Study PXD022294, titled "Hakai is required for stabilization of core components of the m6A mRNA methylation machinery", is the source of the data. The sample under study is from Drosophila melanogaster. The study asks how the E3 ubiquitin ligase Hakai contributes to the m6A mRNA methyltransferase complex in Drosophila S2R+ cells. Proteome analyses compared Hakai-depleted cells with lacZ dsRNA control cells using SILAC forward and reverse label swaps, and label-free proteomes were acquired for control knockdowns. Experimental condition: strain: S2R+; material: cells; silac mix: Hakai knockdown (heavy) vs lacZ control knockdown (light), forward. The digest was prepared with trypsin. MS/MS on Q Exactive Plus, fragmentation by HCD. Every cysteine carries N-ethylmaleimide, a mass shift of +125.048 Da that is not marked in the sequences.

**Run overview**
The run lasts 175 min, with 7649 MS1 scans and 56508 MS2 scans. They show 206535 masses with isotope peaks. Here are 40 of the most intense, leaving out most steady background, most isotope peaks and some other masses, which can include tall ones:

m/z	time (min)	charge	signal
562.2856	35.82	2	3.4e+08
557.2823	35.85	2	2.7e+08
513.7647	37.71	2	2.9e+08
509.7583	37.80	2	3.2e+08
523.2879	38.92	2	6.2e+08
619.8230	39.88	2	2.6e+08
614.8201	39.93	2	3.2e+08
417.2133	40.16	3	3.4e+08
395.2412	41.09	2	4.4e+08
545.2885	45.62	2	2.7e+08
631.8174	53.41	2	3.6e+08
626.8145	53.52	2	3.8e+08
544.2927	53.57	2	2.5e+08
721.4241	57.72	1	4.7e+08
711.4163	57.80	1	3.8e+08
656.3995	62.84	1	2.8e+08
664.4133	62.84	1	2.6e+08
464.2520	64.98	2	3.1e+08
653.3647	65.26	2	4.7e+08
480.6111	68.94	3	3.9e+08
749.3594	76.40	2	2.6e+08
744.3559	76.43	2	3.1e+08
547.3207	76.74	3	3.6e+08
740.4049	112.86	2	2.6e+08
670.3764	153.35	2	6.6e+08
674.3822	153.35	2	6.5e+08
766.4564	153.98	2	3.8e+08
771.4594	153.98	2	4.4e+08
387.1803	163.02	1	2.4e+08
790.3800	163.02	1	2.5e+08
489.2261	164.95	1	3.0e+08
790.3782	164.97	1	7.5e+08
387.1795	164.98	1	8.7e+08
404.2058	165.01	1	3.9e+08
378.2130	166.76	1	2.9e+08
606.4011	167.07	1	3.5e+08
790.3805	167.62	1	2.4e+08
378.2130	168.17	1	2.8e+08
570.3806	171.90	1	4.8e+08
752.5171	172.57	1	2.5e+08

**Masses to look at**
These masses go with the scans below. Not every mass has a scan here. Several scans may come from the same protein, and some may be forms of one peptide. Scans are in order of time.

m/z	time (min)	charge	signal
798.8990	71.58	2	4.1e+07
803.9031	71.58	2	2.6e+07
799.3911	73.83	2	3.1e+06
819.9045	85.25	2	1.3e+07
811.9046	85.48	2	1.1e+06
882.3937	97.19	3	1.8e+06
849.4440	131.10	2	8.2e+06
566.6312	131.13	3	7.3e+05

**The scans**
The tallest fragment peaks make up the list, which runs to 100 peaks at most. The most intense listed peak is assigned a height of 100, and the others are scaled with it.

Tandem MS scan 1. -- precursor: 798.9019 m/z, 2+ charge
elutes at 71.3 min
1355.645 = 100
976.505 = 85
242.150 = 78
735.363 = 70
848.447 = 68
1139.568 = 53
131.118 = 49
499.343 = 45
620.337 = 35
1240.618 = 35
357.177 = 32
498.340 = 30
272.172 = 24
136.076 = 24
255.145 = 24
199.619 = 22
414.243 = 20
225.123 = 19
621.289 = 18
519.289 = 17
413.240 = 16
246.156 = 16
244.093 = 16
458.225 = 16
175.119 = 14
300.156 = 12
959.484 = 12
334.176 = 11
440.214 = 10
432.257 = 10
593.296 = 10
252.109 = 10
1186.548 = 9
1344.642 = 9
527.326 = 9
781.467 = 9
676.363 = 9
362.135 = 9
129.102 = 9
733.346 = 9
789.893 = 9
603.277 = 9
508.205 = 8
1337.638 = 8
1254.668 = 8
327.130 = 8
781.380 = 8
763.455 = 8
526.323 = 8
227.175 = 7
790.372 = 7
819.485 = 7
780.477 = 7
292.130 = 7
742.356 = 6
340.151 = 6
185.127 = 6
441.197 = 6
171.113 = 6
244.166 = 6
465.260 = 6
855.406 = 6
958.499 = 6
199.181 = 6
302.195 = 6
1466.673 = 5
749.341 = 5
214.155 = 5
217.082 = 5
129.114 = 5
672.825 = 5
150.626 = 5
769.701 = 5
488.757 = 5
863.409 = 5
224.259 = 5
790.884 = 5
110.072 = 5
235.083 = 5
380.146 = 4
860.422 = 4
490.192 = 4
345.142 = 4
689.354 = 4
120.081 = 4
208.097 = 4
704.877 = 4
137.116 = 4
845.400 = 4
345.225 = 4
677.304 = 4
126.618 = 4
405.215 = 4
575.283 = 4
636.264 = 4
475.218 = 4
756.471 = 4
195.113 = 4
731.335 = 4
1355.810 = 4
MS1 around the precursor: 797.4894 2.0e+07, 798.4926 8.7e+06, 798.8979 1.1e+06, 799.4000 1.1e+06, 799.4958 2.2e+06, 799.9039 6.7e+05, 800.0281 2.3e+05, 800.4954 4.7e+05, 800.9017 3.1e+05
Fragment ions:
- 175.12: y1
- 246.16: y2
- 345.23: y3
- 432.26: y4
- 519.29: y5
- 620.34: y6
- 735.36: y7
- 848.45: y8
- 976.51: y9
- 488.76: y9(2+)
- 1139.57: y10
- 1240.62: y11
- 1355.65: y12
- 742.36: y13(2+)
- 242.15: b2
- 357.18: b3
- 458.23: b4
- 621.29: b5
- 749.34: b6
- 414.24: y4-H2O
- 958.50: y9-H2O
- 959.48: y9-NH3
- 1337.64: y12-H2O
- 1466.67: y13-NH3
- 733.35: y13-H2O(2+)
- 225.12: b2-NH3
- 340.15: b3-NH3
- 440.21: b4-H2O
- 441.20: b4-NH3
- 603.28: b5-H2O
- 731.34: b6-H2O
- 845.40: b7-NH3
- 214.16: a2
- 593.30: a5
- 789.89: precursor-H2O(2+)
- 171.11: internal-VA
- 217.08: internal-DT
- 244.09: internal-QD
- 292.13: internal-YQ
- 327.13: internal-QDT-H2O
- 345.14: internal-QDT
- 362.14: internal-DTY-H2O
- 380.15: internal-DTY
- 405.22: internal-YQL
- 508.21: internal-QDTY
- 129.11: imm. R
- 136.08: imm. Y
Proposed peptides: {"LQDTYQLDTSSVAR": "99%"}
Source protein: procollagen-proline 4-dioxygenase (PH4alphaEFB, Q9VA69)

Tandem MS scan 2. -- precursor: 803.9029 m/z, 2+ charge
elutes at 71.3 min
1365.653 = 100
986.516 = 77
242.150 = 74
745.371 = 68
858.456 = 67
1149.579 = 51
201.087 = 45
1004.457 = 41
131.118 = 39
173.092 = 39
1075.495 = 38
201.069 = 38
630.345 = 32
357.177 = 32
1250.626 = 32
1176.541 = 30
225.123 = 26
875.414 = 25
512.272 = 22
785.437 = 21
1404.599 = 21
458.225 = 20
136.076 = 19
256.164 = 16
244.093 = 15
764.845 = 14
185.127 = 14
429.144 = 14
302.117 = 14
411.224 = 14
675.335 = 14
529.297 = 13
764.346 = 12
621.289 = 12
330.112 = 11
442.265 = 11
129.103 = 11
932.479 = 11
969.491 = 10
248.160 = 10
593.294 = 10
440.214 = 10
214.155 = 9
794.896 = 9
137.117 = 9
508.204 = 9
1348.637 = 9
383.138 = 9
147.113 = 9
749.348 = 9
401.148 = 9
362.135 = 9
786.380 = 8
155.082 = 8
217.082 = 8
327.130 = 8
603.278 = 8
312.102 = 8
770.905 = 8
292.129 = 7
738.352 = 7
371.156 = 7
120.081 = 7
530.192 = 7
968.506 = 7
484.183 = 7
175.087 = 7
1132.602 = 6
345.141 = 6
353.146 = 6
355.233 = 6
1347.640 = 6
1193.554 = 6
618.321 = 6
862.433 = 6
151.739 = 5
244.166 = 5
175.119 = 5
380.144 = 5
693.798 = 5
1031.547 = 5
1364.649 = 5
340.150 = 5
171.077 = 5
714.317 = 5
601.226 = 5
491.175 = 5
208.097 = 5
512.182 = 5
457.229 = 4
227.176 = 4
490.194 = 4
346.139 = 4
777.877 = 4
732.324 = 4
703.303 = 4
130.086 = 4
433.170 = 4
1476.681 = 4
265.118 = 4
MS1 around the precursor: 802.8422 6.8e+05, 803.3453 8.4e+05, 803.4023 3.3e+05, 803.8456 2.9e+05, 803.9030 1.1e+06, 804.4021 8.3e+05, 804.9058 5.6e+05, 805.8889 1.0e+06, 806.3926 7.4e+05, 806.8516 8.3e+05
Compared with scan 1, the neutral mass is about 10.00 Da heavier. Shared peaks include scan 1's b2, b3, b4, b5 and b6. Shifted by that mass: that scan's y1 to 185.13, y2 to 256.16, y3 to 355.23, y4 to 442.27, y5 to 529.30.
Fragment ions:
- 185.13: y1
- 256.16: y2
- 355.23: y3
- 442.27: y4
- 529.30: y5
- 630.35: y6
- 745.37: y7
- 858.46: y8
- 986.52: y9
- 1149.58: y10
- 1250.63: y11
- 1365.65: y12
- 242.15: b2
- 357.18: b3
- 458.23: b4
- 621.29: b5
- 749.35: b6
- 862.43: b7
- 512.27: y5-NH3
- 968.51: y9-H2O
- 969.49: y9-NH3
- 1347.64: y12-H2O
- 1348.64: y12-NH3
- 1476.68: y13-NH3
- 738.35: y13-H2O(2+)
- 225.12: b2-NH3
- 340.15: b3-NH3
- 440.21: b4-H2O
- 603.28: b5-H2O
- 732.32: b6-NH3
- 214.16: a2
- 593.29: a5
- 794.90: precursor-H2O(2+)
- 217.08: internal-DT
- 244.09: internal-QD
- 265.12: internal-TY
- 292.13: internal-YQ
- 327.13: internal-QDT-H2O
- 345.14: internal-QDT
- 362.14: internal-DTY-H2O
- 380.14: internal-DTY
- 508.20: internal-QDTY
- 136.08: imm. Y
Proposed peptides: {"LQDTYQLDTSSVAR(+10)": "99%"}
Source protein: procollagen-proline 4-dioxygenase (PH4alphaEFB, Q9VA69)

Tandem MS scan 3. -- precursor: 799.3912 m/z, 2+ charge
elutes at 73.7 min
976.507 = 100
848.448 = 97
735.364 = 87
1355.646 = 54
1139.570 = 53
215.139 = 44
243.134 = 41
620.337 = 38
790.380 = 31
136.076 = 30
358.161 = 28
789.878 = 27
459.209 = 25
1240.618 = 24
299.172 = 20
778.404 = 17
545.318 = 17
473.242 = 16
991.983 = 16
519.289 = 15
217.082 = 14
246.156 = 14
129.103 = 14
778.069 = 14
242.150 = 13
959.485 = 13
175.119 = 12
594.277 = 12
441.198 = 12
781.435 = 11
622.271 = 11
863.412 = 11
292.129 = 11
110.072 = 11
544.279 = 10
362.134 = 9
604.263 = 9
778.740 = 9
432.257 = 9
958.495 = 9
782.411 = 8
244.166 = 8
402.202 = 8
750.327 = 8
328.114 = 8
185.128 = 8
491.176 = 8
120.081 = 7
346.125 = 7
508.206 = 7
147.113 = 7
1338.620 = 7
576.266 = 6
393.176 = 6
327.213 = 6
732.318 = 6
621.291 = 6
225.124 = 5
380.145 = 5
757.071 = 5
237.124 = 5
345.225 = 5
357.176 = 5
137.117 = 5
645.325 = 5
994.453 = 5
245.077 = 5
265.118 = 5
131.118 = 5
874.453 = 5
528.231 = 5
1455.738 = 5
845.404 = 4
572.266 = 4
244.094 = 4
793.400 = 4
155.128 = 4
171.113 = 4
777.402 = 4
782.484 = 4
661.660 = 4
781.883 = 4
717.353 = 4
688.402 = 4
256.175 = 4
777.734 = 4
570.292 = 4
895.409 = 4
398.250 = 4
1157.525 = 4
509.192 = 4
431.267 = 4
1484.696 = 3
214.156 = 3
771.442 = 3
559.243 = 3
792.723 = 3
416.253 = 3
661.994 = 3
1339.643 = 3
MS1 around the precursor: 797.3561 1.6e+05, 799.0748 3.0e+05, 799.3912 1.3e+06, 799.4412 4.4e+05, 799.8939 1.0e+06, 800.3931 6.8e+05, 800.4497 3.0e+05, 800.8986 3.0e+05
Relative to scan 1, this peptide measures about 0.98 Da heavier. Shared peaks include scan 1's y5, y6, y7, y8, y9, y10, y11 and y12. Moved by the same mass: that scan's b2 to 243.13, b3 to 358.16, b4 to 459.21, b5 to 622.27, b6 to 750.33.
Fragment ions:
- 175.12: y1
- 246.16: y2
- 345.23: y3
- 432.26: y4
- 519.29: y5
- 620.34: y6
- 735.36: y7
- 848.45: y8
- 976.51: y9
- 1139.57: y10
- 570.29: y10(2+)
- 1240.62: y11
- 1355.65: y12
- 1484.70: y13
- 243.13: b2
- 358.16: b3
- 459.21: b4
- 622.27: b5
- 750.33: b6
- 863.41: b7
- 327.21: y3-H2O
- 717.35: y7-H2O
- 958.50: y9-H2O
- 959.49: y9-NH3
- 1338.62: y12-NH3
- 225.12: b2-H2O
- 441.20: b4-H2O
- 604.26: b5-H2O
- 732.32: b6-H2O
- 845.40: b7-H2O
- 215.14: a2
- 594.28: a5
- 790.38: precursor-H2O(2+)
- 171.11: internal-VA
- 214.16: internal-QL-CO
- 217.08: internal-DT
- 237.12: internal-TY-CO
- 242.15: internal-QL
- 245.08: internal-Q(deam)D
- 265.12: internal-TY
- 292.13: internal-YQ
- 328.11: internal-Q(deam)DT-H2O
- 346.13: internal-Q(deam)DT
- 357.18: internal-QLD
- 362.13: internal-DTY-H2O
- 380.15: internal-DTY
- 393.18: internal-TYQ
- 508.21: internal-DTYQ
- 509.19: internal-Q(deam)DTY
- 136.08: imm. Y
Proposed peptides: {"LQ(deam)DTYQLDTSSVAR": "98%"}
Source protein: procollagen-proline 4-dioxygenase (PH4alphaEFB, Q9VA69)

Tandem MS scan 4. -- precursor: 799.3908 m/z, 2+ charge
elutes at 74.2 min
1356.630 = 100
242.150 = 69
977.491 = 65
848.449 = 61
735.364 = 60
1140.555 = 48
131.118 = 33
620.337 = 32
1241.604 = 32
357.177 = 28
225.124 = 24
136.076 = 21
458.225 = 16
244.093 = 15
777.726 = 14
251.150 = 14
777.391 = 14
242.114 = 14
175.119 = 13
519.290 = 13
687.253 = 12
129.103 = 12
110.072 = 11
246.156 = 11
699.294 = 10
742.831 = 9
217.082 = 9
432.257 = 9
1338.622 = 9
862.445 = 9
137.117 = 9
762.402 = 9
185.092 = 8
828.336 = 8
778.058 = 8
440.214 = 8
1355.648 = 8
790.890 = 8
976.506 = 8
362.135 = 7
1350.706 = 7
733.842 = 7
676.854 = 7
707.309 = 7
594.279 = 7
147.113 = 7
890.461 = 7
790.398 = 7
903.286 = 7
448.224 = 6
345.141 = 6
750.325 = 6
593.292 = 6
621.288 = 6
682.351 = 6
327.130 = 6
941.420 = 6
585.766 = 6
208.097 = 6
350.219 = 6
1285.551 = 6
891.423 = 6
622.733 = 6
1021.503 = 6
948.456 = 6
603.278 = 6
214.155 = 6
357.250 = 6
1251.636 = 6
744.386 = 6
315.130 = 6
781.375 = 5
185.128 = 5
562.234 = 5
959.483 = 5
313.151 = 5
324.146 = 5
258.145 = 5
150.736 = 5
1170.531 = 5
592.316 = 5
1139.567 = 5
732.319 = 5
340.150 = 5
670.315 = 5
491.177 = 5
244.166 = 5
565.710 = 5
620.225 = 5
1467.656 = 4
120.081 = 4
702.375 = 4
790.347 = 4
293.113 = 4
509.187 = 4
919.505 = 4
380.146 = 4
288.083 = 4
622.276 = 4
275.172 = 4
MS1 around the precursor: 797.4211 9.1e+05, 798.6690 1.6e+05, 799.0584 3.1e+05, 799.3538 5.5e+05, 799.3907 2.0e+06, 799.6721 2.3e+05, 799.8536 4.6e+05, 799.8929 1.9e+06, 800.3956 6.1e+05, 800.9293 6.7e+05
Same precursor as scan 3 and at about the same time. A modification may sit on another residue here, which would move the fragments between the two sites. The peaks in common include scan 3's b6, y1, y2, y4, y5, y6, y7 and y8.
Fragment ions:
- 175.12: y1
- 246.16: y2
- 432.26: y4
- 519.29: y5
- 620.34: y6
- 735.36: y7
- 848.45: y8
- 977.49: y9
- 1140.56: y10
- 1241.60: y11
- 1356.63: y12
- 242.15: b2
- 357.18: b3
- 458.23: b4
- 621.29: b5
- 750.33: b6
- 959.48: y9-H2O
- 1338.62: y12-H2O
- 1467.66: y13-NH3
- 733.84: y13-H2O(2+)
- 225.12: b2-NH3
- 340.15: b3-NH3
- 440.21: b4-H2O
- 603.28: b5-H2O
- 732.32: b6-H2O
- 214.16: a2
- 593.29: a5
- 217.08: internal-DT
- 244.09: internal-QD
- 258.15: internal-SVA
- 293.11: internal-YQ(deam)
- 327.13: internal-QDT-H2O
- 345.14: internal-QDT
- 362.14: internal-DTY-H2O
- 380.15: internal-DTY
- 509.19: internal-DTYQ(deam)
- 136.08: imm. Y
Proposed peptides: {"LQDTYQ(deam)LDTSSVAR": "99%"}
Source protein: procollagen-proline 4-dioxygenase (PH4alphaEFB, Q9VA69)

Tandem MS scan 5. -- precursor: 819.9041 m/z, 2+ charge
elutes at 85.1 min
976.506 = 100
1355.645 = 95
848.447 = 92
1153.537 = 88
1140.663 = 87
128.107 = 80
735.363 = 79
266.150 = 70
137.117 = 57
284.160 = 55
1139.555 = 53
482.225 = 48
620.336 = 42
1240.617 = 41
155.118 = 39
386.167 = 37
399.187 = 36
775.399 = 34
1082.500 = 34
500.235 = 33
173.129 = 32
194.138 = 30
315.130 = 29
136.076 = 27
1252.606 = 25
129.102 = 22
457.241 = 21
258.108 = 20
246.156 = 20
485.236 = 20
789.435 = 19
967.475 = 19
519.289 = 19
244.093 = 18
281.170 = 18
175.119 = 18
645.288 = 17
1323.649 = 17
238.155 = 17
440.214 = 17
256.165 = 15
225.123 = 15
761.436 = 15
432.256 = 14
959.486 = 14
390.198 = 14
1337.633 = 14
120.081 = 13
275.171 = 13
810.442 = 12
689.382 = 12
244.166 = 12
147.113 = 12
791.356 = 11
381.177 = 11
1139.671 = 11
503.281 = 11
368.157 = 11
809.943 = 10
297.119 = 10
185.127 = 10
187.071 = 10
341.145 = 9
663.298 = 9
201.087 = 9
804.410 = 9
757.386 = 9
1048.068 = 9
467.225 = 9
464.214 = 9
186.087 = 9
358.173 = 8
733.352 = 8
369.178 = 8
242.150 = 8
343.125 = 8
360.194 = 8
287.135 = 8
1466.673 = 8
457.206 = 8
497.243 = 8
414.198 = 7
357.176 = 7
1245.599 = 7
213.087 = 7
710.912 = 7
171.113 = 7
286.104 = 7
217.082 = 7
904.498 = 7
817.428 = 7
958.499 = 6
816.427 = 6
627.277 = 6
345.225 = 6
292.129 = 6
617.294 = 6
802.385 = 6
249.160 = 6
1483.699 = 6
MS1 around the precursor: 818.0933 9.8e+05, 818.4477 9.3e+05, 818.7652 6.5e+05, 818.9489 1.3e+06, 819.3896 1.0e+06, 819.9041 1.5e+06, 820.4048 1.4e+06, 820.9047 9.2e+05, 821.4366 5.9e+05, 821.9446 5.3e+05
Relative to scan 1, this peptide measures about 42.00 Da heavier. The peaks in common include scan 1's y4, y5, y6, y7, y8, y9, y11 and y12. Shifted by that mass: that scan's b2 to 284.16, b3 to 399.19, b4 to 500.24, b5 to 663.30, b6 to 791.36.
Fragment ions:
- 175.12: y1
- 246.16: y2
- 345.23: y3
- 432.26: y4
- 519.29: y5
- 620.34: y6
- 735.36: y7
- 848.45: y8
- 976.51: y9
- 1240.62: y11
- 1355.65: y12
- 1483.70: y13
- 284.16: b2
- 399.19: b3
- 500.24: b4
- 663.30: b5
- 791.36: b6
- 958.50: y9-H2O
- 959.49: y9-NH3
- 1337.63: y12-H2O
- 1466.67: y13-NH3
- 733.35: y13-H2O(2+)
- 266.15: b2-H2O
- 381.18: b3-H2O
- 482.23: b4-H2O
- 645.29: b5-H2O
- 128.11: a1
- 256.17: a2
- 171.11: internal-VA
- 217.08: internal-DT
- 242.15: internal-QL
- 244.09: internal-QD
- 292.13: internal-YQ
- 357.18: internal-QLD
- 136.08: imm. Y
Proposed peptides: {"(ac)-LQDTYQLDTSSVAR": "85%"}
Source protein: procollagen-proline 4-dioxygenase (PH4alphaEFB, Q9VA69)

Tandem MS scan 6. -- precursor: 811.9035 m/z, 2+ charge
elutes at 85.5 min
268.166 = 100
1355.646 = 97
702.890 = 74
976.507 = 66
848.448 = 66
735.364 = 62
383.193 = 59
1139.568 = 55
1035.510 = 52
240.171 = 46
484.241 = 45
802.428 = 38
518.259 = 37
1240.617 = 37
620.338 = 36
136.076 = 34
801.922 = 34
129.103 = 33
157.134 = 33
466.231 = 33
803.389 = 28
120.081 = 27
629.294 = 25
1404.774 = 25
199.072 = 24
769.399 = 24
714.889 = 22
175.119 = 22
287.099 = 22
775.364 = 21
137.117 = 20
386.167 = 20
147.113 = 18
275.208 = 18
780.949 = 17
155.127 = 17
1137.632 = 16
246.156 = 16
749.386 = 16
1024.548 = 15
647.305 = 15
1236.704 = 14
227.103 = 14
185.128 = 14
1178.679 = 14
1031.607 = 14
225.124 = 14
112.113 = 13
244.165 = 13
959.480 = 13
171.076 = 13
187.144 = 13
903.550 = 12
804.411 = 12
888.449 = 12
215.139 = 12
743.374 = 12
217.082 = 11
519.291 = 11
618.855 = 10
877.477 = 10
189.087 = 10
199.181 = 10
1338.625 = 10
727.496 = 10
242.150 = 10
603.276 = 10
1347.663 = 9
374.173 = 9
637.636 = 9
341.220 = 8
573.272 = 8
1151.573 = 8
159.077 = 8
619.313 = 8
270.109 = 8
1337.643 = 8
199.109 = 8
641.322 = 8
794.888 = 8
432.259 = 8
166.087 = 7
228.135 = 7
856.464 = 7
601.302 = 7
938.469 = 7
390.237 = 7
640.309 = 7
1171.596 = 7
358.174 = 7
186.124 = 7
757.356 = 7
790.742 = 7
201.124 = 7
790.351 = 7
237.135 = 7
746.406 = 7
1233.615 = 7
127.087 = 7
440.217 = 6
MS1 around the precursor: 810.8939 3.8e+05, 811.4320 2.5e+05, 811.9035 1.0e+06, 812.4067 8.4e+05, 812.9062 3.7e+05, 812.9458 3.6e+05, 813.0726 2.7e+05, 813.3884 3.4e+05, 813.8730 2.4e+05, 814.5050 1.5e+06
Relative to scan 1, this peptide measures about 26.00 Da heavier. Shared peaks include scan 1's y5, y6, y7, y8, y9, y10, y11 and y12. Moved by the same mass: scan 1's b4 to 484.24, b5 to 647.31.
Fragment ions:
- 175.12: y1
- 246.16: y2
- 432.26: y4
- 519.29: y5
- 620.34: y6
- 735.36: y7
- 848.45: y8
- 976.51: y9
- 1139.57: y10
- 1240.62: y11
- 1355.65: y12
- 268.17: b2
- 383.19: b3
- 484.24: b4
- 647.31: b5
- 775.36: b6
- 888.45: b7
- 959.48: y9-NH3
- 1337.64: y12-H2O
- 1338.63: y12-NH3
- 466.23: b4-H2O
- 629.29: b5-H2O
- 757.36: b6-H2O
- 112.11: a1
- 240.17: a2
- 619.31: a5
- 803.39: precursor-NH3(2+)
- 171.08: internal-TS-H2O
- 189.09: internal-TS
- 199.07: internal-DT-H2O
- 217.08: internal-DT
- 242.15: internal-QL
- 136.08: imm. Y
Proposed peptides: {"(+26)-LQDTYQLDTSSVAR": "85%"}
Source protein: procollagen-proline 4-dioxygenase (PH4alphaEFB, Q9VA69)

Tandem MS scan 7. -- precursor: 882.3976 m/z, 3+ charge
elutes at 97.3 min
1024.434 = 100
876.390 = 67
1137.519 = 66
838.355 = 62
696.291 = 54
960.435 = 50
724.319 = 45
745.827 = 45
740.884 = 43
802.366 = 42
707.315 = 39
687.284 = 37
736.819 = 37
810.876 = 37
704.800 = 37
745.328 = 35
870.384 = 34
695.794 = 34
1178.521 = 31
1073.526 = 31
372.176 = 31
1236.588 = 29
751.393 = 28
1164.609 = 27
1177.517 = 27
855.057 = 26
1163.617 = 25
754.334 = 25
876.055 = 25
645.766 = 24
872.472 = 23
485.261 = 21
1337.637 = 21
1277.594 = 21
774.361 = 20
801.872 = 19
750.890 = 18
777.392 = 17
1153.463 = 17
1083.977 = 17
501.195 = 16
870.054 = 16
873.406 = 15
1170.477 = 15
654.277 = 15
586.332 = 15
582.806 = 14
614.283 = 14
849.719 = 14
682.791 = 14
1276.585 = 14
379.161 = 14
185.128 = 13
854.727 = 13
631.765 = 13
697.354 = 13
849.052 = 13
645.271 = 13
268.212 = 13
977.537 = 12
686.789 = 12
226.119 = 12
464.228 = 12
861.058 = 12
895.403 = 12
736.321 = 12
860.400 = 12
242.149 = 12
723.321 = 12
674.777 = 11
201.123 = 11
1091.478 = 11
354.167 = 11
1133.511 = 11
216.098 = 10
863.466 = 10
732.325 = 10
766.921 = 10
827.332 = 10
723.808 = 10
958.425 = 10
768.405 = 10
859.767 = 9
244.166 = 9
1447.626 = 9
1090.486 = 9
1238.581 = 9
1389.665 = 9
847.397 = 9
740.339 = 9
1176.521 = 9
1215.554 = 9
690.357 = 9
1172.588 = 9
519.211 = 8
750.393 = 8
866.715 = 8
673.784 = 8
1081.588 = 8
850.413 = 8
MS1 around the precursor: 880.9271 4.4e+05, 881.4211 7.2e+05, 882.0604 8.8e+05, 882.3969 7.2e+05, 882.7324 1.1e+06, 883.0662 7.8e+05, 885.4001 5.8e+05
Fragment ions:
- 464.23: y4
- 707.32: y6
- 838.36: y7
- 1024.43: y8
- 1137.52: y9
- 1236.59: y10
- 1337.64: y11
- 958.43: y15(2+)
- 1083.98: y17(2+)
- 1133.51: y18(2+)
- 216.10: b2
- 379.16: b3
- 1170.48: b9
- 654.28: b10(2+)
- 704.80: b11(2+)
- 754.33: b12(2+)
- 810.88: b13(2+)
- 774.36: y7-CH4SO
- 1073.53: y9-CH4SO
- 1172.59: y10-CH4SO
- 827.33: b7-NH3
- 1153.46: b9-NH3
- 645.27: b10-H2O(2+)
- 645.77: b10-NH3(2+)
- 695.79: b11-H2O(2+)
- 696.29: b11-NH3(2+)
- 745.33: b12-H2O(2+)
- 745.83: b12-NH3(2+)
- 801.87: b13-H2O(2+)
- 802.37: b13-NH3(2+)
- 895.40: b14-NH3(2+)
- 960.44: b15-H2O(2+)
- 876.06: precursor-H2O(3+)
- 876.39: precursor-NH3(3+)
- 201.12: internal-TV
Proposed peptides: {"QSYVNHDYYHTVLWMNEAM(ox)AR as its M+1 isotope": "99%"}
Source protein: procollagen-proline 4-dioxygenase (PH4alphaEFB, Q9VA69)

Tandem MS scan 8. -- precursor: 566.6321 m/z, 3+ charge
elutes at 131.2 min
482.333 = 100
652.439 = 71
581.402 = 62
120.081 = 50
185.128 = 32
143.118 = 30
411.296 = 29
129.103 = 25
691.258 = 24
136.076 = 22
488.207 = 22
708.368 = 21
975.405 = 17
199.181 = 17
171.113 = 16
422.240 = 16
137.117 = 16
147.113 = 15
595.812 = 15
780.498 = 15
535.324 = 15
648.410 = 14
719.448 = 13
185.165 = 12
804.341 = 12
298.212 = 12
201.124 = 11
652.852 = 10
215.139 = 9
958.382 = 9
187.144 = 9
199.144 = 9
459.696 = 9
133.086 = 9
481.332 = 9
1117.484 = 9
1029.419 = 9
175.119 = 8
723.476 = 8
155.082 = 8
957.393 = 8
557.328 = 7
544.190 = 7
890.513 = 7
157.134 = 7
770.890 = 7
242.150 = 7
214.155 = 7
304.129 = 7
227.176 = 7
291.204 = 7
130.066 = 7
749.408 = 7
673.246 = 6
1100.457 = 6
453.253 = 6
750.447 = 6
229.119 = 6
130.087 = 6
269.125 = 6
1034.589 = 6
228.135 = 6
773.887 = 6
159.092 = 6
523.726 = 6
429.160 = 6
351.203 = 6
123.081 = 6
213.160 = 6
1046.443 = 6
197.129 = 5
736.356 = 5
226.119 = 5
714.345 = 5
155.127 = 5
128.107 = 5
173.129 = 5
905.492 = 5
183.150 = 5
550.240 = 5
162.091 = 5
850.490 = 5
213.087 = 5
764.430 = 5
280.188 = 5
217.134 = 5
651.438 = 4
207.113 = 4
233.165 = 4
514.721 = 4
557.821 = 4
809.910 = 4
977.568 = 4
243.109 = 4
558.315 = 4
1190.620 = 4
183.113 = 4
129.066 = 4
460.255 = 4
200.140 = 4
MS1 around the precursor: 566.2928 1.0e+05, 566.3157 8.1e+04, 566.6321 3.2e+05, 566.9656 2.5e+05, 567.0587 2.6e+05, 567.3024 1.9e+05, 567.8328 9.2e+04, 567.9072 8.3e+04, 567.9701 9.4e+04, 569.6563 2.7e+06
Fragment ions:
- 185.13: y1
- 298.21: y2
- 411.30: y3
- 482.33: y4
- 581.40: y5
- 291.20: y5(2+)
- 652.44: y6
- 723.48: y7
- 780.50: y8
- 691.26: b6
- 804.34: b7
- 975.41: b9
- 1046.44: b10
- 1117.48: b11
- 673.25: b6-H2O
- 957.39: b9-H2O
- 958.38: b9-NH3
- 1029.42: b10-NH3
- 1100.46: b11-NH3
- 217.13: a2
- 129.07: internal-GA
- 143.12: internal-AV-CO
- 171.11: internal-AV
- 199.18: internal-LL-CO
- 200.14: internal-LN-CO
- 201.12: internal-DL-CO
- 227.18: internal-LL
- 228.14: internal-LN
- 229.12: internal-DL
- 242.15: internal-AAV
- 243.11: internal-NGA
- 429.16: internal-PSDE
- 544.19: internal-PSDED
- 120.08: imm. F
Proposed peptides: {"FPSDEDLNGAAVALLR(+10)": "98%"}
Source protein: procollagen-proline 4-dioxygenase (PH4alphaEFB, Q9VA69)

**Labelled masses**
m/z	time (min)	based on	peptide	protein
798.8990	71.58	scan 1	LQDTYQLDTSSVAR	PH4alphaEFB
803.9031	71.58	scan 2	LQDTYQLDTSSVAR(+10)	PH4alphaEFB
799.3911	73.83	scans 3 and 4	LQDTYQ(deam)LDTSSVAR	PH4alphaEFB
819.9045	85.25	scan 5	(ac)-LQDTYQLDTSSVAR	PH4alphaEFB
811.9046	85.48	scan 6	(+26)-LQDTYQLDTSSVAR	PH4alphaEFB
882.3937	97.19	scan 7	QSYVNHDYYHTVLWMNEAM(ox)AR as its M+1 isotope	PH4alphaEFB
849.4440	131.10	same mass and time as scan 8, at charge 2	FPSDEDLNGAAVALLR(+10)	PH4alphaEFB
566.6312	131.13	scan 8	FPSDEDLNGAAVALLR(+10)	PH4alphaEFB

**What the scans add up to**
- Scans 1, 2, 3, 4, 5, 6, 7 and 8: 3 peptides of procollagen-proline 4-dioxygenase (PH4alphaEFB, Q9VA69). These scans cover residues 127-156 and 179-199 of its 550 residues.